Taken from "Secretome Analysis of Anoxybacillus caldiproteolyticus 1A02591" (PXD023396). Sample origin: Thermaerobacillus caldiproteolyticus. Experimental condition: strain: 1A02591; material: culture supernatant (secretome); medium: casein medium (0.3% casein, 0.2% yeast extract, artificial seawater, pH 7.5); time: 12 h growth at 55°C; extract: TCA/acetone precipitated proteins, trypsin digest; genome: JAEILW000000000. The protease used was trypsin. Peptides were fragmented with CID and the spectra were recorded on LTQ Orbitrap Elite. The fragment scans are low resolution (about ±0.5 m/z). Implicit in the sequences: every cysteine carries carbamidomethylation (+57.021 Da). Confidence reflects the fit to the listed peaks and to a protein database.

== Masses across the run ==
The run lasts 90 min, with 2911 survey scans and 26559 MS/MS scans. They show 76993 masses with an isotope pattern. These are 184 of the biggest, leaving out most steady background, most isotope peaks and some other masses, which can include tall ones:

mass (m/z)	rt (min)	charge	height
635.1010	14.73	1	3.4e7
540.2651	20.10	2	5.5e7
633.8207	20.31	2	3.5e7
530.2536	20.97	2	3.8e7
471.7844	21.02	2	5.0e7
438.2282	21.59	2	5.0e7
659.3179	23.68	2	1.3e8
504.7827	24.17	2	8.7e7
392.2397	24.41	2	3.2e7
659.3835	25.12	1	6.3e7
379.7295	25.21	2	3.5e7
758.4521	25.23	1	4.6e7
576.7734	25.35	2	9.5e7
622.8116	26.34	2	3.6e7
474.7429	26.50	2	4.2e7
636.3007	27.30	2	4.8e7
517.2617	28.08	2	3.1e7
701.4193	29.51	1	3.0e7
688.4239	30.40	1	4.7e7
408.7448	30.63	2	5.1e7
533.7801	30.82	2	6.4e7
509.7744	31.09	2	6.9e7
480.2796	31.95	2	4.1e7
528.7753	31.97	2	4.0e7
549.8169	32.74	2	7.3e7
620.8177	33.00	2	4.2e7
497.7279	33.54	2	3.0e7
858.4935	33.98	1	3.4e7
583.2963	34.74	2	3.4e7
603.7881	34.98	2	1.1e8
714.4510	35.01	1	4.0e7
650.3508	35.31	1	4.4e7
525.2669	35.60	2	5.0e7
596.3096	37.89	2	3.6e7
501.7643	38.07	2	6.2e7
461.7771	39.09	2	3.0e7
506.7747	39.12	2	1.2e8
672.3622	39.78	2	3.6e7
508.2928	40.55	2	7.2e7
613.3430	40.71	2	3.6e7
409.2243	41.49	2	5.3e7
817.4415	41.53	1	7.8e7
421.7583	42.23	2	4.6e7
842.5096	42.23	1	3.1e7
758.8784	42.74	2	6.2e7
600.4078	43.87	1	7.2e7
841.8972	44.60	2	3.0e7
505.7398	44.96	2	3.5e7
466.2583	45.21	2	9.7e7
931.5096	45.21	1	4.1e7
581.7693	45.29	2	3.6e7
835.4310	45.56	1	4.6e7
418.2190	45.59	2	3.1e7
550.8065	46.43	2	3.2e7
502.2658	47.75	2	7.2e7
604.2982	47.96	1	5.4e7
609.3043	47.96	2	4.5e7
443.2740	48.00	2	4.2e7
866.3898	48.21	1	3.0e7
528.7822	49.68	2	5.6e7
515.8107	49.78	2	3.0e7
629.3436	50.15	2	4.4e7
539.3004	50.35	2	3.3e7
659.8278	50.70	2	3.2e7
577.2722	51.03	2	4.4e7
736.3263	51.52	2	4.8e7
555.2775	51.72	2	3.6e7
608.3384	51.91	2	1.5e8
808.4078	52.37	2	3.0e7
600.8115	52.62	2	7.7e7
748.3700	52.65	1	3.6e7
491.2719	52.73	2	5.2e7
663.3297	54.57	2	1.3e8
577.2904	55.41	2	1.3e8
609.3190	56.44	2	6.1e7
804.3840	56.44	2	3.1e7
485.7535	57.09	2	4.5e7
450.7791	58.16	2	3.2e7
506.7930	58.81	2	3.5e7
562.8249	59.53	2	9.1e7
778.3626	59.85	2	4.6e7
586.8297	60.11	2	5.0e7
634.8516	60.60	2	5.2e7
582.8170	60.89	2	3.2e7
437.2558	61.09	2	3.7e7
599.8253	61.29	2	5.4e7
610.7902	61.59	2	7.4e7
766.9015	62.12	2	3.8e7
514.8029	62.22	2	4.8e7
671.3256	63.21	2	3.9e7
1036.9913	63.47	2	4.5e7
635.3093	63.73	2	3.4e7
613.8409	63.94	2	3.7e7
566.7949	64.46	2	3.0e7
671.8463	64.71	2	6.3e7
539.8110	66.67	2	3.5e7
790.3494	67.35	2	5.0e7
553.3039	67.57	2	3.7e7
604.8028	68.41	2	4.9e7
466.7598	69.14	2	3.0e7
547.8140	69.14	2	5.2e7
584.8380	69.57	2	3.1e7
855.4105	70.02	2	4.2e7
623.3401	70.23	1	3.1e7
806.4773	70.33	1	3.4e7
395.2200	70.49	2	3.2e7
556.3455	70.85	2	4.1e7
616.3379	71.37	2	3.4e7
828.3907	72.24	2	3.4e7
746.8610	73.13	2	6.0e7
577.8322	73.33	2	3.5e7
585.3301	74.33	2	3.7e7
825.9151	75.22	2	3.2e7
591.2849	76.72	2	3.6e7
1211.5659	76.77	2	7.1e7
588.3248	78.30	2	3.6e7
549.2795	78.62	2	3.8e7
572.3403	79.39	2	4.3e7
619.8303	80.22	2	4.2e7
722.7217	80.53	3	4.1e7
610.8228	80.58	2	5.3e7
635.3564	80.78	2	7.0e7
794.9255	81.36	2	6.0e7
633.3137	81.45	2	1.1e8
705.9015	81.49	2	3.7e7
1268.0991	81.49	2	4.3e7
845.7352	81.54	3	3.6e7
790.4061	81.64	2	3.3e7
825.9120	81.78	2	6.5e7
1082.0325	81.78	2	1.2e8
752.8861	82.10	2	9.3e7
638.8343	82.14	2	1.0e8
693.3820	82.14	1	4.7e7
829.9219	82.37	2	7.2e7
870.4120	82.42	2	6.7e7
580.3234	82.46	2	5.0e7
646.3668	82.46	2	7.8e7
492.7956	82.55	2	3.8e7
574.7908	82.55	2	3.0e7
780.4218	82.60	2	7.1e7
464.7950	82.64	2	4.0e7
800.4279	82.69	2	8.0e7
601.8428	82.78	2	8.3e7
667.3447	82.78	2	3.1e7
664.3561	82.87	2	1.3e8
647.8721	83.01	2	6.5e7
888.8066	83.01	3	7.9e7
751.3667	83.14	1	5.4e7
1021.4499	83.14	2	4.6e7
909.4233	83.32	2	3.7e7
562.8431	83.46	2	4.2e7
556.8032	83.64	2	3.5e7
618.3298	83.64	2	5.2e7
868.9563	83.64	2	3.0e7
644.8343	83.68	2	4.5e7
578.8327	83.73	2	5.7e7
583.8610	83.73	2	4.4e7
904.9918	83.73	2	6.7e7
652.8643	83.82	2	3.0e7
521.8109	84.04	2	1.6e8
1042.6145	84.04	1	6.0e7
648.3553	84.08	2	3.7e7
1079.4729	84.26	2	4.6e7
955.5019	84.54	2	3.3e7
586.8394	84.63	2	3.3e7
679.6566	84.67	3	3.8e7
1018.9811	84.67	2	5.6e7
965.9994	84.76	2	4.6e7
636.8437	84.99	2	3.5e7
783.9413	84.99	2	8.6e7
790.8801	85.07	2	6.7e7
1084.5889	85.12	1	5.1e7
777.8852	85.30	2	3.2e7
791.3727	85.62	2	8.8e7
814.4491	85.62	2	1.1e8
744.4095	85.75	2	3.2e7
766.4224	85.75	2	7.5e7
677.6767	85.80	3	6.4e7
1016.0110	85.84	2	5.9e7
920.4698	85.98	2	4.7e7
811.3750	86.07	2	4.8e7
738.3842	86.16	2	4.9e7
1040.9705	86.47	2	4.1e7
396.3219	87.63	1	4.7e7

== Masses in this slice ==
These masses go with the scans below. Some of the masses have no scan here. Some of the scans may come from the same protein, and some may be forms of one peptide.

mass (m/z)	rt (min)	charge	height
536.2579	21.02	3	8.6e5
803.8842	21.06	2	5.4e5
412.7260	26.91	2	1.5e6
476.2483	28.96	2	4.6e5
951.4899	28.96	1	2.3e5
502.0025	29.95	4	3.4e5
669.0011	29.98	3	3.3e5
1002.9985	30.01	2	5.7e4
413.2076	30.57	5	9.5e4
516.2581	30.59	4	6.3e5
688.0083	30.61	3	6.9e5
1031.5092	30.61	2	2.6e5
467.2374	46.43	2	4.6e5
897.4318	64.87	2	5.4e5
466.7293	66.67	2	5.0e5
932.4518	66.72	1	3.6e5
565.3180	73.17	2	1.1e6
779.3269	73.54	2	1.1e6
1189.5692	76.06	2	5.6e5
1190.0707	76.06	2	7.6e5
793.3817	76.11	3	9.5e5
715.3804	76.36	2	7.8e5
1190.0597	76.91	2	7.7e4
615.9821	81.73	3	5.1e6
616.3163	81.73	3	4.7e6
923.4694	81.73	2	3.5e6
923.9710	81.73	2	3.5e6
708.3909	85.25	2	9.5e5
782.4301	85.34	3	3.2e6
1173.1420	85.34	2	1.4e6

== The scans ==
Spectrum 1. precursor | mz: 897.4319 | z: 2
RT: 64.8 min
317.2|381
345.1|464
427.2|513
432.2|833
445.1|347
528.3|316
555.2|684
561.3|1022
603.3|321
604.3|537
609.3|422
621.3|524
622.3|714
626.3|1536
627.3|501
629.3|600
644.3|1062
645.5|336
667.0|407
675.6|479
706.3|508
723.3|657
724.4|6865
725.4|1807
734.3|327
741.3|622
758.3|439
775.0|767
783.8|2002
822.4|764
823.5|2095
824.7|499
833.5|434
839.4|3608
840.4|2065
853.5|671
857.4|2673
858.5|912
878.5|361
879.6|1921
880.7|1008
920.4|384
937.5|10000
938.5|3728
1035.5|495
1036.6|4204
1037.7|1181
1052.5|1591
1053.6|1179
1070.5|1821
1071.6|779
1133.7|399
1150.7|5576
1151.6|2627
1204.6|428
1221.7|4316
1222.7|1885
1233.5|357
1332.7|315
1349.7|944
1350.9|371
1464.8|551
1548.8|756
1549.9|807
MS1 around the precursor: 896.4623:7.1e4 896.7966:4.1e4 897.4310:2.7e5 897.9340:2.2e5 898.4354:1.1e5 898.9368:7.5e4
Annotation:
317.2: y_3
432.2: y_4
561.3: y_5
724.4: y_6
823.5: y_7
937.5: y_8
1036.6: y_9
1150.7: y_10
1221.7: y_11
1349.7: y_12
1464.8: y_13
783.8: y_14 2+
445.1: b_4
644.3: b_6
758.3: b_7
857.4: b_8
1070.5: b_10
1233.5: b_11
706.3: y_6-H2O
920.4: y_8-NH3
1204.6: y_11-NH3
1332.7: y_12-NH3
1548.8: y_14-NH3
427.2: b_4-H2O
555.2: b_5-H2O
626.3: b_6-H2O
741.3: b_7-NH3
839.4: b_8-H2O
1052.5: b_10-H2O
725.4: y_6 isotope
858.5: b_8 isotope
938.5: y_8 isotope
1037.7: y_9 isotope
1053.6: b_10-H2O isotope
1071.6: b_10 isotope
1151.6: y_10 isotope
1222.7: y_11 isotope
1549.9: y_14-NH3 isotope
Call: EVTDQANVNVYEDGLK (confident)

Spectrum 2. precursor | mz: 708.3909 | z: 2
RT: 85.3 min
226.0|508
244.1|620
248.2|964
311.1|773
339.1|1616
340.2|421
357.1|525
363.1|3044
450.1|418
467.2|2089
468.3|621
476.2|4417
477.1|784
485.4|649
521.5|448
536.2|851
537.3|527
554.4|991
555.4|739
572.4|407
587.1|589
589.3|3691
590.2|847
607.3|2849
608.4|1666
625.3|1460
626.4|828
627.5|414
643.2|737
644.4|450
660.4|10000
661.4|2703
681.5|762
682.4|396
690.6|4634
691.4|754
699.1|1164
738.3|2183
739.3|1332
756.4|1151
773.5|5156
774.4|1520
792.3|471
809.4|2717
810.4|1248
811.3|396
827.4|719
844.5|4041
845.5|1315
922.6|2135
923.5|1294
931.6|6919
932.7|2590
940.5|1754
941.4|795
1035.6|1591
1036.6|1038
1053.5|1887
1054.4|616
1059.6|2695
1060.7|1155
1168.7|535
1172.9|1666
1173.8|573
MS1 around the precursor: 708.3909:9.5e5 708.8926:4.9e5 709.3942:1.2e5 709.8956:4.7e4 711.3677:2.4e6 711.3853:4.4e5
Annotation:
248.2: y_2
363.1: y_3
476.2: y_4
589.3: y_5
660.4: y_6
773.5: y_7
844.5: y_8
931.6: y_9
1059.6: y_10
587.1: y_11 2+
244.1: b_2
357.1: b_3
643.2: b_6
756.4: b_7
827.4: b_8
940.5: b_9
1053.5: b_10
1168.7: b_11
226.0: b_2-H2O
339.1: b_3-H2O
467.2: b_4-H2O
554.4: b_5-H2O
625.3: b_6-H2O
738.3: b_7-H2O
809.4: b_8-H2O
1035.6: b_10-H2O
477.1: y_4 isotope
590.2: y_5 isotope
661.4: y_6 isotope
739.3: b_7-H2O isotope
774.4: y_7 isotope
845.5: y_8 isotope
932.7: y_9 isotope
941.4: b_9 isotope
1036.6: b_10-H2O isotope
1054.4: b_10 isotope
1060.7: y_10 isotope
Call: ENLQSAIALIDTK (confident)

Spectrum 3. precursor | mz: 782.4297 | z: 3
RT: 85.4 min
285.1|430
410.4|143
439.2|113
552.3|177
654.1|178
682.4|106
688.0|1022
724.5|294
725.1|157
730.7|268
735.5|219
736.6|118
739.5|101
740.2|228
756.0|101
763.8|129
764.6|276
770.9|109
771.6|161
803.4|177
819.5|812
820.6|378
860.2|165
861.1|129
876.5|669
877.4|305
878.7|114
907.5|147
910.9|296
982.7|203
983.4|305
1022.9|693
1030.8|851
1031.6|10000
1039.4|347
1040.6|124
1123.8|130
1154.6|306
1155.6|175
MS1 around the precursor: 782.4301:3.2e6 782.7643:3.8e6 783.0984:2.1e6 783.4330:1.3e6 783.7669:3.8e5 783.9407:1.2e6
Annotation:
819.5: y_7
876.5: y_8
1039.4: y_9
1154.6: y_10
910.9: y_16 2+
982.7: y_18 2+
1030.8: y_19 2+
688.0: y_19 3+
285.1: b_3
740.2: b_8
735.5: b_14 2+
820.6: y_7 isotope
877.4: y_8 isotope
1155.6: y_10 isotope
Call: VGQPGSTIKPILDYGPAVEYLK (confident)

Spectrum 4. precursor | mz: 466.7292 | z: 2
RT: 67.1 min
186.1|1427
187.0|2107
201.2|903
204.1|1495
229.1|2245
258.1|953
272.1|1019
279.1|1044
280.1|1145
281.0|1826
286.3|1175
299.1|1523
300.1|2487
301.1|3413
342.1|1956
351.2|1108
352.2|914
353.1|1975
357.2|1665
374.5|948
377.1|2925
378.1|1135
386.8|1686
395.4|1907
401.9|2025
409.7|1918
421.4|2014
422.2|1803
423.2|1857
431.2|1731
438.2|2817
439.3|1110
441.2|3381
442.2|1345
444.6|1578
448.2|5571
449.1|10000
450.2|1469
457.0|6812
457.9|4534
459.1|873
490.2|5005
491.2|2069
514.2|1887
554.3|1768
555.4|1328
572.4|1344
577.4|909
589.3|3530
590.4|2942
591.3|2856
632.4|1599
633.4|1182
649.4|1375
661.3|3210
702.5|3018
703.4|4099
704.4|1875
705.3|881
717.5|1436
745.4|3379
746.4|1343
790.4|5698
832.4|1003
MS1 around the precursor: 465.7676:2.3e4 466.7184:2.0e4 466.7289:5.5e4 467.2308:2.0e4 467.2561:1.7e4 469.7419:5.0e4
Annotation:
204.1: y_2
351.2: y_3
514.2: y_4
661.3: y_5
790.4: y_6
272.1: b_3
186.1: y_2-H2O
Call: AAEFYFGK (confident)

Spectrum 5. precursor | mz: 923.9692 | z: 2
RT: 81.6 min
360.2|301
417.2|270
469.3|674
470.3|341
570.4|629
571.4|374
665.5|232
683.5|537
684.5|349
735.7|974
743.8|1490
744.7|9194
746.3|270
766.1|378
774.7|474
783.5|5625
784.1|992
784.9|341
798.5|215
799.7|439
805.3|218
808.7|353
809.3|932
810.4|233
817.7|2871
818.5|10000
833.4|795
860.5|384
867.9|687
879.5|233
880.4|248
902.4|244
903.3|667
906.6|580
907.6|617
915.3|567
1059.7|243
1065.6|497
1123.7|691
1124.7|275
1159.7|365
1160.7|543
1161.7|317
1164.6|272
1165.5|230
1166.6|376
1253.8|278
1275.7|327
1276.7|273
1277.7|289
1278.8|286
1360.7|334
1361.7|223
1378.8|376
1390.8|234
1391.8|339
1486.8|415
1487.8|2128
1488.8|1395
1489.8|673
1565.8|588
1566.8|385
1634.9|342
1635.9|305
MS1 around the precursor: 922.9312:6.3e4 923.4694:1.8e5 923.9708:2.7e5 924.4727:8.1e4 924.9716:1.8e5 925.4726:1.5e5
Annotation:
469.3: y_4
570.4: y_5
683.5: y_6
798.5: y_7
1159.7: y_10
1486.8: y_13
743.8: y_13 2+
817.7: y_14 2+
360.2: b_3
665.5: y_6-H2O
Call: IVFPDDTEMDLTPKPK via the M+1 peak (probable)

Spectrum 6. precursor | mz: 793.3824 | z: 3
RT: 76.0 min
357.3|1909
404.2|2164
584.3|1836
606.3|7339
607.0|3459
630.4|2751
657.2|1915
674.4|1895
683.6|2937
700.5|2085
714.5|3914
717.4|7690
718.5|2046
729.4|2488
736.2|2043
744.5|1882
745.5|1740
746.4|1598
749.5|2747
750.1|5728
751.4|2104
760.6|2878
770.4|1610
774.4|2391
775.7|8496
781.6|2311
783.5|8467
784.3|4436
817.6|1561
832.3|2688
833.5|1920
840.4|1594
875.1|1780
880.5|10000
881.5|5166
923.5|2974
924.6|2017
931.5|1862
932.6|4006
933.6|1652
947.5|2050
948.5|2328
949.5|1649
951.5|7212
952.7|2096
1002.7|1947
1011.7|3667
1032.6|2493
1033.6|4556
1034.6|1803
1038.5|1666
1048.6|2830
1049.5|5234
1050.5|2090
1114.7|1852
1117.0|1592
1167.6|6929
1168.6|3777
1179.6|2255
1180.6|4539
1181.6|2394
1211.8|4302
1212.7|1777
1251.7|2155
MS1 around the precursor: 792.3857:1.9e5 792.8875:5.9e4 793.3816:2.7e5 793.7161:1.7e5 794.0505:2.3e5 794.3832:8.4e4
Annotation:
357.3: y_3
630.4: y_6
717.4: y_7
880.5: y_8
951.5: y_9
1114.7: y_10
1211.8: y_11
606.3: y_11 2+
923.5: b_8
1038.5: b_9
1167.6: b_10
584.3: b_10 2+
714.5: b_12 2+
750.1: b_13 2+
875.1: b_15 2+
932.6: b_16 2+
1011.7: b_18 2+
1002.7: y_18 2+ or b_18-H2O 2+
718.5: y_7 isotope
881.5: y_8 isotope
924.6: b_8 isotope
952.7: y_9 isotope
1168.6: b_10 isotope
1212.7: y_11 isotope
Call: WSTAHQLVDEPYAYSDGTPIK (confident)

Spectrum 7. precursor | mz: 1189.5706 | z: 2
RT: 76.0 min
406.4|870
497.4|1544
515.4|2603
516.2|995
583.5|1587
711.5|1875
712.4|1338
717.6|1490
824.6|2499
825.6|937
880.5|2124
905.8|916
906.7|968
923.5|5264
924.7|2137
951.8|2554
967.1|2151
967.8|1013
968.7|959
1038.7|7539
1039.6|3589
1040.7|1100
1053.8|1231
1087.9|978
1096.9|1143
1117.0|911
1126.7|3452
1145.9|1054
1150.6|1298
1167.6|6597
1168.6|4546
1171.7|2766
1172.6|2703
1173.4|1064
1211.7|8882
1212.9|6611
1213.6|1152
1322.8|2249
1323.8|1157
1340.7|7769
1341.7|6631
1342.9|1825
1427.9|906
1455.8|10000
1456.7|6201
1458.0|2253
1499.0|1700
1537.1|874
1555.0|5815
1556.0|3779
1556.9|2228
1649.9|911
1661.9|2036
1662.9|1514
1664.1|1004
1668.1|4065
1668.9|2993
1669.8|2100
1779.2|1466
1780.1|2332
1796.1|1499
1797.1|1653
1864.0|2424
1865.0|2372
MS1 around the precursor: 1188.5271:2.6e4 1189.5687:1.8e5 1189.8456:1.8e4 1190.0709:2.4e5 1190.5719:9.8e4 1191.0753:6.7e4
Same neutral mass as scan 6, at another charge and at about the same time. Recurring here: scan 6's b_8, b_9, b_10, y_7, y_8, y_9 and y_11.
Annotation:
515.4: y_5
717.6: y_7
880.5: y_8
951.8: y_9
1211.7: y_11
1340.7: y_12
1455.8: y_13
1555.0: y_14
1668.1: y_15
1796.1: y_16
967.1: y_17 2+
1096.9: y_20 2+
583.5: b_5
711.5: b_6
824.6: b_7
923.5: b_8
1038.7: b_9
1167.6: b_10
1427.9: b_12
1499.0: b_13
1661.9: b_14
1864.0: b_16
497.4: y_5-H2O
1322.8: y_12-H2O
1649.9: y_15-H2O
905.8: b_8-H2O
906.7: b_8-NH3
1150.6: b_10-NH3
825.6: b_7 isotope
924.7: b_8 isotope
1039.6: b_9 isotope
1168.6: b_10 isotope
1323.8: y_12-H2O isotope
1341.7: y_12 isotope
1456.7: y_13 isotope
1556.0: y_14 isotope
1662.9: b_14 isotope
1797.1: y_16 isotope
1865.0: b_16 isotope
Call: WSTAHQLVDEPYAYSDGTPIK (confident)

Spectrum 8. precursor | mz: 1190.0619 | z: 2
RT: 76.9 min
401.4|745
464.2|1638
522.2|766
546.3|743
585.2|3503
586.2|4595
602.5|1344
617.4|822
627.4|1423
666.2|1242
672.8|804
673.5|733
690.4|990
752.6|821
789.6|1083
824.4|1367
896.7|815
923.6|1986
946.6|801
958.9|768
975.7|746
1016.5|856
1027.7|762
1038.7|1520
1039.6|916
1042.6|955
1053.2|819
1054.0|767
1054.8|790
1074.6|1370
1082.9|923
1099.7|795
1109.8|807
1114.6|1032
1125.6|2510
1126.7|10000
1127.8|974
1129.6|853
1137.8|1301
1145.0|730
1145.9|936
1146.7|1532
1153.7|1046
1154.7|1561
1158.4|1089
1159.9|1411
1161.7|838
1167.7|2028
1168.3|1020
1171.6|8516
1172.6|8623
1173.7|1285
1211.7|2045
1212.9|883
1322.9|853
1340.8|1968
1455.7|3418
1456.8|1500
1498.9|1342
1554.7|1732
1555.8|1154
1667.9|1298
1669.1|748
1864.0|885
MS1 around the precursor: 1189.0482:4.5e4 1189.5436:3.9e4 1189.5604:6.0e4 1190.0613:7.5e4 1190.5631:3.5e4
Annotation:
1114.6: y_10
1211.7: y_11
1340.8: y_12
1455.7: y_13
1667.9: y_15
1053.2: y_19 2+
824.4: b_7
923.6: b_8
1038.7: b_9
1167.7: b_10
1498.9: b_13
1864.0: b_16
1039.6: b_9 isotope
1212.9: y_11 isotope
1456.8: y_13 isotope
Call: WSTAHQLVDEPYAYSDGTPIK via the M+1 peak (likely)

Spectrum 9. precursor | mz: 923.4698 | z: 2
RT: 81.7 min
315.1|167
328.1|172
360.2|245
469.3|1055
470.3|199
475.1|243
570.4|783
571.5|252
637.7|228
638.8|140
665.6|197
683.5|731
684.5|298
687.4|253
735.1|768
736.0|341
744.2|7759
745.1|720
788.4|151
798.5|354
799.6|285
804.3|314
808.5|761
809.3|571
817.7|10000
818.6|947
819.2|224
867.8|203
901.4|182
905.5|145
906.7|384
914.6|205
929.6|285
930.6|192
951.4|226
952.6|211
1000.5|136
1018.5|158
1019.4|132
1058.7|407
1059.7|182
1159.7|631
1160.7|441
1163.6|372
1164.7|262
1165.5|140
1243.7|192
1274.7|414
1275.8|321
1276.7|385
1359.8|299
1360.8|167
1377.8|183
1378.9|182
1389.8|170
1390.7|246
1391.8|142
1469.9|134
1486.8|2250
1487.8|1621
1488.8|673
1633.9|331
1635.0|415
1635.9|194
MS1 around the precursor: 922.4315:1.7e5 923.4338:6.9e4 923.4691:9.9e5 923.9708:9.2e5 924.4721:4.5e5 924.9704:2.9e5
Annotation:
469.3: y_4
570.4: y_5
683.5: y_6
798.5: y_7
929.6: y_8
1058.7: y_9
1159.7: y_10
1274.7: y_11
1486.8: y_13
744.2: y_13 2+
1633.9: y_14
817.7: y_14 2+
360.2: b_3
687.4: b_6
1163.6: b_10
1276.7: b_11
808.5: y_14-H2O 2+
1359.8: b_12-H2O
914.6: precursor-H2O 2+
470.3: y_4 isotope
571.5: y_5 isotope
684.5: y_6 isotope
930.6: y_8 isotope
1059.7: y_9 isotope
1160.7: y_10 isotope
1164.7: b_10 isotope
1275.8: y_11 isotope
1360.8: b_12-H2O isotope
1487.8: y_13 isotope
1635.0: y_14 isotope
Call: IVFPDDTEMDLTPKPK (confident)

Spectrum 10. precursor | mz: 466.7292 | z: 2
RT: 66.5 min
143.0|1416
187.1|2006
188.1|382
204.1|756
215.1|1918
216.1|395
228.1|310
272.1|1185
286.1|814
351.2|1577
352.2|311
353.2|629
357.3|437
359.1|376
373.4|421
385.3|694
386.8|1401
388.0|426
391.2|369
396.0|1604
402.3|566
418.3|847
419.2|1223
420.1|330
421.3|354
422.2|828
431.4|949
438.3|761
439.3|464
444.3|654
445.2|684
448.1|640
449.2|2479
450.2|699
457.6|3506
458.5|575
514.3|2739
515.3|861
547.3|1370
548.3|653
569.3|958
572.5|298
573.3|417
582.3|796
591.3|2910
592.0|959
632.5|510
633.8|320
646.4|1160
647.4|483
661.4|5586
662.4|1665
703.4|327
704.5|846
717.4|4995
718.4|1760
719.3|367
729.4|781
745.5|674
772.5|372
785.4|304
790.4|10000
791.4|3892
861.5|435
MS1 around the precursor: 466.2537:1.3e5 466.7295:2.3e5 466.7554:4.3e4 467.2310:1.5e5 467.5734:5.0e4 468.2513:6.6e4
The same precursor as scan 4. Shared peaks include scan 4's b_3, y_2, y_3, y_4, y_5 and y_6.
Annotation:
204.1: y_2
351.2: y_3
514.3: y_4
661.4: y_5
790.4: y_6
396.0: y_6 2+
861.5: y_7
431.4: y_7 2+
143.0: b_2
272.1: b_3
419.2: b_4
582.3: b_5
729.4: b_6
187.1: y_2-NH3
386.8: y_6-H2O 2+
422.2: y_7-H2O 2+
391.2: a_4
457.6: precursor-H2O 2+
352.2: y_3 isotope
420.1: b_4 isotope
515.3: y_4 isotope
662.4: y_5 isotope
791.4: y_6 isotope
Call: AAEFYFGK (confident)

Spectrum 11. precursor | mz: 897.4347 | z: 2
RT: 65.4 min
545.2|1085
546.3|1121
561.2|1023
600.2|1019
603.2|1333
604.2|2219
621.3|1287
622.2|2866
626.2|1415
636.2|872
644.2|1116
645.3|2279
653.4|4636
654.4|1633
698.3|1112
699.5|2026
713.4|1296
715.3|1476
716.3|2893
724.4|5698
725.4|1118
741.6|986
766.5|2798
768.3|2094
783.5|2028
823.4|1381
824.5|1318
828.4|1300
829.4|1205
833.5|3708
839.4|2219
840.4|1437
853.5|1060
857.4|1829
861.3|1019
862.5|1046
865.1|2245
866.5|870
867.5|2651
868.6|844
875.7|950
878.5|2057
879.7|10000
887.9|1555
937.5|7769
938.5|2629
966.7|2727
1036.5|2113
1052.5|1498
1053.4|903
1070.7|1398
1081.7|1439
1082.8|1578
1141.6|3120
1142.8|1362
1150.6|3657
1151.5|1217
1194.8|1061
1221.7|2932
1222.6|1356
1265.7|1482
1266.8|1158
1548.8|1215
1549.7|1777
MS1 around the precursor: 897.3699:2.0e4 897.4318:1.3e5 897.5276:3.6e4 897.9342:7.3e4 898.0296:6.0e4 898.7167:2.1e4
Same precursor as scan 1. Shared peaks include that scan's y_5, y_6, y_7, y_8, y_9, y_10, y_11 and y_14 2+.
Annotation:
561.2: y_5
724.4: y_6
823.4: y_7
937.5: y_8
1036.5: y_9
1150.6: y_10
1221.7: y_11
783.5: y_14 2+
644.2: b_6
857.4: b_8
1548.8: y_14-NH3
626.2: b_6-H2O
839.4: b_8-H2O
1052.5: b_10-H2O
545.2: a_5
725.4: y_6 isotope
938.5: y_8 isotope
1053.4: b_10-H2O isotope
1151.5: y_10 isotope
1222.6: y_11 isotope
Call: EVTDQANVNVYEDGLK (confident)

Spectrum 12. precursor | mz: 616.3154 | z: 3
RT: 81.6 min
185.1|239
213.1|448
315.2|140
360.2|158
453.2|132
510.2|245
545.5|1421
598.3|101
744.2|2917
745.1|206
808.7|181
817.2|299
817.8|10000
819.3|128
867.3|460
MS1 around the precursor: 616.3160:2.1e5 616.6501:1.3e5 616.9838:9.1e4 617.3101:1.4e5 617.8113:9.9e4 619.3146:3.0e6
Annotation:
744.2: y_13 2+
817.8: y_14 2+
545.5: y_14 3+
867.3: y_15 2+
213.1: b_2
360.2: b_3
185.1: a_2
Call: IVFPDDTEMDLTPKPK via the M+1 peak (possible)

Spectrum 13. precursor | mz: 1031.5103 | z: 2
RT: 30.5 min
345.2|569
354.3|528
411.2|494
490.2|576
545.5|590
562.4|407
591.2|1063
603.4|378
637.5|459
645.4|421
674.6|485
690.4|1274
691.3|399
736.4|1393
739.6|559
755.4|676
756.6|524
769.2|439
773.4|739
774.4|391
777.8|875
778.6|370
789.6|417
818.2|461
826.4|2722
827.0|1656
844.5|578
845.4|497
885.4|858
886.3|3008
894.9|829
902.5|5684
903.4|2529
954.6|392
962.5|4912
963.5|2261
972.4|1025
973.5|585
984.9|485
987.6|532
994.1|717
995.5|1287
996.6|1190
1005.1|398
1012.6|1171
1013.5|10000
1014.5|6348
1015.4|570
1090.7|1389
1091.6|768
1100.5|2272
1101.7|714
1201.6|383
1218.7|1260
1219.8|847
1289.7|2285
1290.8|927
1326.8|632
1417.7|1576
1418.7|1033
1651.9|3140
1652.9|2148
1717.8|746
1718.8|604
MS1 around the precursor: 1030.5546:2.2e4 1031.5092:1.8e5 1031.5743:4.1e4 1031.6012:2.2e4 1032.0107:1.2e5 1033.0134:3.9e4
Annotation:
345.2: y_3
637.5: y_5
736.4: y_6
962.5: y_8
1090.7: y_9
1218.7: y_10
1289.7: y_11
1417.7: y_12
777.8: y_13 2+
1651.9: y_14
894.9: y_15 2+
411.2: b_4
773.4: b_7
844.5: b_8
972.4: b_9
1100.5: b_10
1326.8: b_12
1717.8: b_15
1201.6: y_10-NH3
490.2: b_5-H2O
755.4: b_7-H2O
826.4: b_8-H2O
954.6: b_9-H2O
774.4: b_7 isotope
963.5: y_8 isotope
973.5: b_9 isotope
1091.6: y_9 isotope
1219.8: y_10 isotope
1290.8: y_11 isotope
1418.7: y_12 isotope
1652.9: y_14 isotope
1718.8: b_15 isotope
Call: GSEHPHQAQKPEVYELRG (confident)

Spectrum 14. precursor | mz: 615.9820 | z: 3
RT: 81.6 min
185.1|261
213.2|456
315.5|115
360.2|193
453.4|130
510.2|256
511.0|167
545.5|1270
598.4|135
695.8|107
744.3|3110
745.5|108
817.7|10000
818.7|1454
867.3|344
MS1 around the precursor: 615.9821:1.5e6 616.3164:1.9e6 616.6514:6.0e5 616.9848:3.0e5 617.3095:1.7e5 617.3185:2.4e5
Same neutral mass as scan 9, in a different charge state and at about the same time. The peaks in common include scan 9's b_3, y_13 2+ and y_14 2+.
Annotation:
744.3: y_13 2+
817.7: y_14 2+
545.5: y_14 3+
867.3: y_15 2+
213.2: b_2
360.2: b_3
185.1: a_2
Call: IVFPDDTEMDLTPKPK (possible)

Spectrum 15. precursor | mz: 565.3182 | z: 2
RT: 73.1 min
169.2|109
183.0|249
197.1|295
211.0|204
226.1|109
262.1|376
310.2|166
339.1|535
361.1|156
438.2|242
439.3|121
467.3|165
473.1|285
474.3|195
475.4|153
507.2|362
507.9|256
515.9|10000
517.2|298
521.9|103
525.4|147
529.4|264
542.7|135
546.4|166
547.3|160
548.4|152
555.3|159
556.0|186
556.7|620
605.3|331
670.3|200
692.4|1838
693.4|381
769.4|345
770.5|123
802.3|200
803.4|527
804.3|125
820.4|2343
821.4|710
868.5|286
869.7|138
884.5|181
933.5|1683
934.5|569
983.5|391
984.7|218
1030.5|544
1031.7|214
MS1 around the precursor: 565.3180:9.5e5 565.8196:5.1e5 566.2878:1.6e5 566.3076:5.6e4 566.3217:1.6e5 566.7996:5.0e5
Annotation:
262.1: y_2
361.1: y_3
605.3: y_5
692.4: y_6
820.4: y_7
933.5: y_8
1030.5: y_9
515.9: y_9 2+
197.1: b_2
438.2: b_4
769.4: b_7
868.5: b_8
983.5: b_9
802.3: y_7-H2O
803.4: y_7-NH3
693.4: y_6 isotope
770.5: b_7 isotope
804.3: y_7-NH3 isotope
821.4: y_7 isotope
869.7: b_8 isotope
934.5: y_8 isotope
984.7: b_9 isotope
1031.7: y_9 isotope
Call: VPIQSMLVDK (confident)

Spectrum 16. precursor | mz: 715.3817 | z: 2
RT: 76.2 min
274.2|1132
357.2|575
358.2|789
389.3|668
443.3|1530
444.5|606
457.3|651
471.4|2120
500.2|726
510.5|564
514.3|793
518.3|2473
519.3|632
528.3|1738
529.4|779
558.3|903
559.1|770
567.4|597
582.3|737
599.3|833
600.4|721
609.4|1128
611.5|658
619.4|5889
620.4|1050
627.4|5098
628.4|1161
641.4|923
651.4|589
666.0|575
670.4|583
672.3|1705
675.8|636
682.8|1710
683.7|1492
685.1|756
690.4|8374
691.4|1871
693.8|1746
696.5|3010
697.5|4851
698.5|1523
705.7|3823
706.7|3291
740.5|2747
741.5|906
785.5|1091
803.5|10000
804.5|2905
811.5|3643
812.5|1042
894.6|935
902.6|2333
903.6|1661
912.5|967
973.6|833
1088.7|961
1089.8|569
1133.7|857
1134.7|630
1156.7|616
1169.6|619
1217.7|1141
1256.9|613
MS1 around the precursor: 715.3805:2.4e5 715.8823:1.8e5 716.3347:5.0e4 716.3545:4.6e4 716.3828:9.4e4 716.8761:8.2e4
Annotation:
274.2: y_2
389.3: y_3
518.3: y_4
619.4: y_5
690.4: y_6
803.5: y_7
902.6: y_8
973.6: y_9
1088.7: y_10
1217.7: y_11
666.0: y_12 2+
457.3: b_4
528.3: b_5
627.4: b_6
740.5: b_7
811.5: b_8
912.5: b_9
1156.7: b_11
672.3: y_6-H2O
785.5: y_7-H2O
894.6: b_9-H2O
609.4: b_6-H2O or y_11 2+
519.3: y_4 isotope
529.4: b_5 isotope
620.4: y_5 isotope
628.4: b_6 isotope
691.4: y_6 isotope
741.5: b_7 isotope
804.5: y_7 isotope
812.5: b_8 isotope
903.6: y_8 isotope
1089.8: y_10 isotope
Call: VLEDAVLATEDVR (confident)

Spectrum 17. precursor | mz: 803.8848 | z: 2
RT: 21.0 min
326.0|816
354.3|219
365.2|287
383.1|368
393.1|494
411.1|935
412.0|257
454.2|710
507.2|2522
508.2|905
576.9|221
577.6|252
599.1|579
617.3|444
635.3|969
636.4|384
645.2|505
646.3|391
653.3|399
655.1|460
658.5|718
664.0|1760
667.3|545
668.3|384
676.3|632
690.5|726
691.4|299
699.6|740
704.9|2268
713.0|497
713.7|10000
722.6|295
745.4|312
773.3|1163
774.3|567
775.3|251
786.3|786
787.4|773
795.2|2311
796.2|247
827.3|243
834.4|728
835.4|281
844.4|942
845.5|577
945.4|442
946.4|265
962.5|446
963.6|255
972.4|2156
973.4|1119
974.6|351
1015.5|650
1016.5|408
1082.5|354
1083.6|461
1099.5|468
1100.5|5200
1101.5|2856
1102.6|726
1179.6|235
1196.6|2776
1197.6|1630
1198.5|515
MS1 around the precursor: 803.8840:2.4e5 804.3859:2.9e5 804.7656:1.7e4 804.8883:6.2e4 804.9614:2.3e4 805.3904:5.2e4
Against scan 13, this peptide measures about 455.25 Da lighter. Shared peaks include that scan's b_4, b_7, b_8, b_9 and b_10. Moved by the same mass: that scan's y_8 to 507.2 (y_4 here), y_9 to 635.3 (y_5 here), y_11 to 834.4 (y_7 here), y_12 to 962.5 (y_8 here), y_14 to 1196.6 (y_10 here).
Annotation:
507.2: y_4
635.3: y_5
834.4: y_7
962.5: y_8
1099.5: y_9
1196.6: y_10
667.3: y_11 2+
411.1: b_4
645.2: b_6
773.3: b_7
844.4: b_8
972.4: b_9
1100.5: b_10
1197.6: b_11
664.0: b_12 2+
713.7: b_13 2+
945.4: y_8-NH3
393.1: b_4-H2O
827.3: b_8-NH3
383.1: a_4
795.2: precursor-H2O 2+
412.0: b_4 isotope
636.4: y_5 isotope
774.3: b_7 isotope
835.4: y_7 isotope
845.5: b_8 isotope
946.4: y_8-NH3 isotope
963.6: y_8 isotope
973.4: b_9 isotope
1101.5: b_10 isotope
1198.5: b_11 isotope
Call: GSEHPHQAQKPEVY (confident)

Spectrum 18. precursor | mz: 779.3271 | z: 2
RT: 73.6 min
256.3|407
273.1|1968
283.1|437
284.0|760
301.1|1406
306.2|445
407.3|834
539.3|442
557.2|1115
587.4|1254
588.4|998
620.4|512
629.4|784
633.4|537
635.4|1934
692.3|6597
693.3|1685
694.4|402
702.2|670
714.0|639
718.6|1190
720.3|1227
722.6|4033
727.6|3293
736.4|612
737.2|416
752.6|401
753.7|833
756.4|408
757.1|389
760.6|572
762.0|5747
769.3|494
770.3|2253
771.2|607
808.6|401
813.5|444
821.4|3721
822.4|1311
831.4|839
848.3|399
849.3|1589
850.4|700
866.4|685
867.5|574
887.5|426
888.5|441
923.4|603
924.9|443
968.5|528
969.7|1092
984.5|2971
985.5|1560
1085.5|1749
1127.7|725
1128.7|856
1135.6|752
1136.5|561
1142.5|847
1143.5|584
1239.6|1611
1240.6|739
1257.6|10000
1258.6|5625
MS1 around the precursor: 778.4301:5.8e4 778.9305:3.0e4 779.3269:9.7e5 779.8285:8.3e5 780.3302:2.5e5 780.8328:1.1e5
Annotation:
306.2: y_2
407.3: y_3
635.4: y_5
692.3: y_6
821.4: y_7
984.5: y_8
1085.5: y_9
1142.5: y_10
1257.6: y_11
629.4: y_11 2+
722.6: y_12 2+
301.1: b_2
866.4: b_7
923.4: b_8
1239.6: y_11-H2O
283.1: b_2-H2O
284.0: b_2-NH3
557.2: b_5-NH3
720.3: b_6-NH3
848.3: b_7-H2O
849.3: b_7-NH3
273.1: a_2
770.3: precursor-H2O 2+
693.3: y_6 isotope
822.4: y_7 isotope
850.4: b_7-NH3 isotope
985.5: y_8 isotope
1143.5: y_10 isotope
1258.6: y_11 isotope
Call: NWN(+0.98)GTYEGPMTMR (confident)

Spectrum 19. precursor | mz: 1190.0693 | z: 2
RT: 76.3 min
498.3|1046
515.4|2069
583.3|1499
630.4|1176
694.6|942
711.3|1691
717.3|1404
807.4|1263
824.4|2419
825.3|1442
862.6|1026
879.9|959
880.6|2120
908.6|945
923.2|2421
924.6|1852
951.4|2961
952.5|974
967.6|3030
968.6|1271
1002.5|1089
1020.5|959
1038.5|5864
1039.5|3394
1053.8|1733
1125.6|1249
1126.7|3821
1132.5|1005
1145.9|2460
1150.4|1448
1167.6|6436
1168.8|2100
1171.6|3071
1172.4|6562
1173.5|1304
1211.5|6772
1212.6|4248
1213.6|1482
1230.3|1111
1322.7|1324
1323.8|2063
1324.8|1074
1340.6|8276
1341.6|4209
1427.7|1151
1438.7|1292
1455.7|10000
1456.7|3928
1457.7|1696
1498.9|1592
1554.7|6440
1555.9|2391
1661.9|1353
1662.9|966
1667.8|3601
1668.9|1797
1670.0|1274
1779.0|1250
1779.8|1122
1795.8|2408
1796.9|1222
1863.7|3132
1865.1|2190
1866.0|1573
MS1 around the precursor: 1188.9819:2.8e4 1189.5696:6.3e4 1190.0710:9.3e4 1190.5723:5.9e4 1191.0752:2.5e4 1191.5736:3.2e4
Annotation:
515.4: y_5
630.4: y_6
717.3: y_7
951.4: y_9
1211.5: y_11
1340.6: y_12
1455.7: y_13
1554.7: y_14
1667.8: y_15
1795.8: y_16
583.3: b_5
711.3: b_6
824.4: b_7
1038.5: b_9
1167.6: b_10
1427.7: b_12
1863.7: b_16
498.3: y_5-NH3
807.4: b_7-NH3
1020.5: b_9-H2O
1002.5: y_18 2+ or b_18-H2O 2+
825.3: b_7 isotope
952.5: y_9 isotope
1039.5: b_9 isotope
1212.6: y_11 isotope
1341.6: y_12 isotope
1456.7: y_13 isotope
1555.9: y_14 isotope
1668.9: y_15 isotope
1796.9: y_16 isotope
Call: WSTAHQLVDEPYAYSDGTPIK via the M+1 peak (confident)

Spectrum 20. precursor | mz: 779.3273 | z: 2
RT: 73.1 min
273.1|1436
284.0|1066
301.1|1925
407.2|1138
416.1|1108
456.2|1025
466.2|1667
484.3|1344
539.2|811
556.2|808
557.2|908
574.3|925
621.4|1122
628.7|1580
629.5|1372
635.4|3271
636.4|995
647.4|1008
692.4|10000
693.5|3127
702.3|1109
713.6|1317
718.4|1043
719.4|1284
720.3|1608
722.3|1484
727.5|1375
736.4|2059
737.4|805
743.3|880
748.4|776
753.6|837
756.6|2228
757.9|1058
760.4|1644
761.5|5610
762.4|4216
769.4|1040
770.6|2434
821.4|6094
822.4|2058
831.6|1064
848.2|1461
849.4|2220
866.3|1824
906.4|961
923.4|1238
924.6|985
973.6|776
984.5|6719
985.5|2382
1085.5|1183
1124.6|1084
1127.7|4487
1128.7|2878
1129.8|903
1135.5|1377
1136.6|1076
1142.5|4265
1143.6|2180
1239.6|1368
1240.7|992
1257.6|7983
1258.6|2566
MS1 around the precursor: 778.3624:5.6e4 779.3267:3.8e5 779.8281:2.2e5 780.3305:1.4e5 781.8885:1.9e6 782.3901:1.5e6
Same precursor as scan 18. Recurring here: scan 18's y_5, y_6, y_7, y_8, y_9, y_10, y_11 and y_12 2+.
Annotation:
407.2: y_3
635.4: y_5
692.4: y_6
821.4: y_7
984.5: y_8
1085.5: y_9
1142.5: y_10
1257.6: y_11
722.3: y_12 2+
301.1: b_2
416.1: b_3
574.3: b_5
866.3: b_7
923.4: b_8
456.2: b_4-NH3
556.2: b_5-H2O
557.2: b_5-NH3
719.4: b_6-H2O
720.3: b_6-NH3
849.4: b_7-NH3
906.4: b_8-NH3
273.1: a_2
770.6: precursor-H2O 2+
636.4: y_5 isotope
693.5: y_6 isotope
822.4: y_7 isotope
985.5: y_8 isotope
1143.6: y_10 isotope
1258.6: y_11 isotope
Call: NWN(+0.98)GTYEGPMTMR (confident)

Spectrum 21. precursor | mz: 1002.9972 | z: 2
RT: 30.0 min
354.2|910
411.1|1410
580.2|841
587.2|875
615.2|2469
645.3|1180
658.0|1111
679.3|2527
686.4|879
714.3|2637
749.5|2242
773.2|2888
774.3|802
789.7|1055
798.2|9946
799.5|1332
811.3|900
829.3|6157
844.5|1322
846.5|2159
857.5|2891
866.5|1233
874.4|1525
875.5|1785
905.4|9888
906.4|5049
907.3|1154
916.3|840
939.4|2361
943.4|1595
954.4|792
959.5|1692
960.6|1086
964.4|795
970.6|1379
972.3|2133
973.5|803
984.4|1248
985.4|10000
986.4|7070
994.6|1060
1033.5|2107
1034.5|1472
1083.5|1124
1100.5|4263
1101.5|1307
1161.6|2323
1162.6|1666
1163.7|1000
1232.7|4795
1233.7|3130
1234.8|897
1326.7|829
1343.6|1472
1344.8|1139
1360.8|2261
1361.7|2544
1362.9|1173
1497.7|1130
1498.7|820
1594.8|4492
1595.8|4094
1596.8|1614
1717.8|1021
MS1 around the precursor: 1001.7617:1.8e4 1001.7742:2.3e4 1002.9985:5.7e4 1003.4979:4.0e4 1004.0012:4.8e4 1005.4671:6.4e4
Relative to scan 13, this peptide measures about 57.03 Da lighter. The peaks in common include that scan's b_4, b_7, b_8, b_9, b_10 and b_15. Moved by the same mass: scan 13's y_5 to 580.2 (y_4 here), y_6 to 679.3 (y_5 here), y_8 to 905.4 (y_7 here), y_9 to 1033.5 (y_8 here), y_10 to 1161.6 (y_9 here).
Annotation:
580.2: y_4
679.3: y_5
905.4: y_7
1033.5: y_8
1161.6: y_9
1232.7: y_10
1360.8: y_11
1497.7: y_12
749.5: y_12 2+
1594.8: y_13
798.2: y_13 2+
866.5: y_14 2+
411.1: b_4
645.3: b_6
773.2: b_7
844.5: b_8
972.3: b_9
1100.5: b_10
1717.8: b_15
954.4: b_9-H2O
1083.5: b_10-NH3
774.3: b_7 isotope
906.4: y_7 isotope
973.5: b_9 isotope
1034.5: y_8 isotope
1101.5: b_10 isotope
1162.6: y_9 isotope
1233.7: y_10 isotope
1498.7: y_12 isotope
1595.8: y_13 isotope
Call: GSEHPHQAQKPEVYELR (confident)

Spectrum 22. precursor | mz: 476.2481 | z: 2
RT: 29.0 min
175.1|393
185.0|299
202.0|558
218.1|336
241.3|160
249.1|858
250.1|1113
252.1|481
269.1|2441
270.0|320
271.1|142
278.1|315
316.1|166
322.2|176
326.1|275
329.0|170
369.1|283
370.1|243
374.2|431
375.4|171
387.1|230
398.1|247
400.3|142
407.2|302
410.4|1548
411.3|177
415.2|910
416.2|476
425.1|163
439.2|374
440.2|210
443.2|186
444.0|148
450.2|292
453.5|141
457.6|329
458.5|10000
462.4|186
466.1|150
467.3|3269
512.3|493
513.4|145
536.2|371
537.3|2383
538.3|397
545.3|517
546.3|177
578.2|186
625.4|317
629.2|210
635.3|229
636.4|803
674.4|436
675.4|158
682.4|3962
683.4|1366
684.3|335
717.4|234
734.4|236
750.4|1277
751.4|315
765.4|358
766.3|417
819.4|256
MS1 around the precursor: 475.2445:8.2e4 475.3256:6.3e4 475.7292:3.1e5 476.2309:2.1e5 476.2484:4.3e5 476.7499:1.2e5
Annotation:
218.1: y_2
374.2: y_4
537.3: y_5
269.1: y_5 2+
636.4: y_6
750.4: y_7
202.0: b_2
415.2: b_4
578.2: b_5
635.3: b_6
734.4: b_7
185.0: b_2-NH3
398.1: b_4-NH3
717.4: b_7-NH3
467.3: precursor-H2O 2+
538.3: y_5 isotope
751.4: y_7 isotope
Call: SNNVYGVAK (confident)

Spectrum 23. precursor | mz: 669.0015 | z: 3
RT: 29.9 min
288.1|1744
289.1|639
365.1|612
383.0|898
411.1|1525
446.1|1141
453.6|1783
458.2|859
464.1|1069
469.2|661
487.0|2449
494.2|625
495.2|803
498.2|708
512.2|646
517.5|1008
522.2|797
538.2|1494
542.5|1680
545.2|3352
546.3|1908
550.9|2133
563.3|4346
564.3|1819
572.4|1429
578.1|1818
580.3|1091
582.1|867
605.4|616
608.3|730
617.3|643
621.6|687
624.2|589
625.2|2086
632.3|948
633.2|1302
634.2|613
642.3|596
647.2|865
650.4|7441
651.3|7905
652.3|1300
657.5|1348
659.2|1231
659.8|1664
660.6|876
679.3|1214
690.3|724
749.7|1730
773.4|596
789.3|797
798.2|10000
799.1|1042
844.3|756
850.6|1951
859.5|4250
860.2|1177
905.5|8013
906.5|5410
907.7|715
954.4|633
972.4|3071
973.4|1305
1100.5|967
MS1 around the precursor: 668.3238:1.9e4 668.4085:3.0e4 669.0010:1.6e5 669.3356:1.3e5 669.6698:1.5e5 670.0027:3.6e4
Same neutral mass as scan 21, in a different charge state and at about the same time. The peaks in common include scan 21's b_8, b_9, b_10, y_4, y_5, y_7, y_12 2+ and y_13 2+.
Annotation:
288.1: y_2
580.3: y_4
679.3: y_5
905.5: y_7
517.5: y_8 2+
749.7: y_12 2+
798.2: y_13 2+
578.1: y_14 3+
650.4: y_16 3+
411.1: b_4
773.4: b_7
844.3: b_8
972.4: b_9
487.0: b_9 2+
1100.5: b_10
550.9: b_10 2+
859.5: b_15 2+
563.3: y_4-NH3
954.4: b_9-H2O
850.6: b_15-H2O 2+
564.3: y_4-NH3 isotope
906.5: y_7 isotope
973.4: b_9 isotope
Call: GSEHPHQAQKPEVYELR (confident)

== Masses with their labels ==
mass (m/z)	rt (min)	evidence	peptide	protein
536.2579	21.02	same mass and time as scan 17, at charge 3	GSEHPHQAQKPEVY	rplM
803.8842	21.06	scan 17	GSEHPHQAQKPEVY	rplM
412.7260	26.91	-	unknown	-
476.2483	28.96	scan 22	SNNVYGVAK	Penicillin-binding protein 1A (A0A7V9Z6S8)
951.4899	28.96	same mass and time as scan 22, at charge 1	SNNVYGVAK	Penicillin-binding protein 1A (A0A7V9Z6S8)
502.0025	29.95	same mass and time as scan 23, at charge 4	GSEHPHQAQKPEVYELR	rplM
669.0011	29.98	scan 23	GSEHPHQAQKPEVYELR	rplM
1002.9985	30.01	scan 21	GSEHPHQAQKPEVYELR	rplM
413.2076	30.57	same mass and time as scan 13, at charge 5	GSEHPHQAQKPEVYELRG	rplM
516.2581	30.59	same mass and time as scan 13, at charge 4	GSEHPHQAQKPEVYELRG	rplM
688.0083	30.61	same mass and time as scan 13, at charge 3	GSEHPHQAQKPEVYELRG	rplM
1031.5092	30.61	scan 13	GSEHPHQAQKPEVYELRG	rplM
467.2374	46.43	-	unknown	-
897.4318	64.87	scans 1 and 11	EVTDQANVNVYEDGLK	Penicillin-binding protein 1A (A0A7V9Z6S8)
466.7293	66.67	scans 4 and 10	AAEFYFGK	Penicillin-binding protein 1A (A0A7V9Z6S8)
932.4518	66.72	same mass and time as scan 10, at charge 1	AAEFYFGK	Penicillin-binding protein 1A (A0A7V9Z6S8)
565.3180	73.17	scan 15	VPIQSMLVDK	Penicillin-binding protein 1A (A0A7V9Z6S8)
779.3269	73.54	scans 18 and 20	NWN(+0.98)GTYEGPMTMR	Penicillin-binding protein 1A (A0A7V9Z6S8)
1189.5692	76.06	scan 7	WSTAHQLVDEPYAYSDGTPIK	Penicillin-binding protein 1A (A0A7V9Z6S8)
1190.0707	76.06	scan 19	WSTAHQLVDEPYAYSDGTPIK via the M+1 peak	Penicillin-binding protein 1A (A0A7V9Z6S8)
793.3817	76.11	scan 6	WSTAHQLVDEPYAYSDGTPIK	Penicillin-binding protein 1A (A0A7V9Z6S8)
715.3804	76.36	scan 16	VLEDAVLATEDVR	Penicillin-binding protein 1A (A0A7V9Z6S8)
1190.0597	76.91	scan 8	WSTAHQLVDEPYAYSDGTPIK via the M+1 peak (uncertain)	Penicillin-binding protein 1A (A0A7V9Z6S8), if the peptide is right
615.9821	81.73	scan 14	IVFPDDTEMDLTPKPK (uncertain)	Penicillin-binding protein 1A (A0A7V9Z6S8), if the peptide is right
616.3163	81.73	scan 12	IVFPDDTEMDLTPKPK via the M+1 peak (uncertain)	Penicillin-binding protein 1A (A0A7V9Z6S8), if the peptide is right
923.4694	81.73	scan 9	IVFPDDTEMDLTPKPK	Penicillin-binding protein 1A (A0A7V9Z6S8)
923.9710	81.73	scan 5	IVFPDDTEMDLTPKPK via the M+1 peak	Penicillin-binding protein 1A (A0A7V9Z6S8)
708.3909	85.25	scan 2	ENLQSAIALIDTK	Penicillin-binding protein 1A (A0A7V9Z6S8)
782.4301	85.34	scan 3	VGQPGSTIKPILDYGPAVEYLK	Penicillin-binding protein 1A (A0A7V9Z6S8)
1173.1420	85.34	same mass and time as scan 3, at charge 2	VGQPGSTIKPILDYGPAVEYLK	Penicillin-binding protein 1A (A0A7V9Z6S8)

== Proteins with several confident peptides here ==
- Scans 1, 2, 3, 4, 5, 6, 7, 9, 10, 11, 15, 16, 18, 19, 20 and 22: 10 peptides of Penicillin-binding protein 1A (HNR31_001846, A0A7V9Z6S8, Thermaerobacillus caldiproteolyticus). These scans cover residues 106-118, 199-215, 276-285, 308-323, 350-362, 389-444 and 521-536 of its 906 residues. Scans 8, 12 and 14 may belong here too.
- Scans 13, 17, 21 and 23: 3 peptides of Large ribosomal subunit protein uL13 (rplM, A0A7V9ZAG4, Thermaerobacillus caldiproteolyticus). These scans cover residues 128-145 of its 145 residues.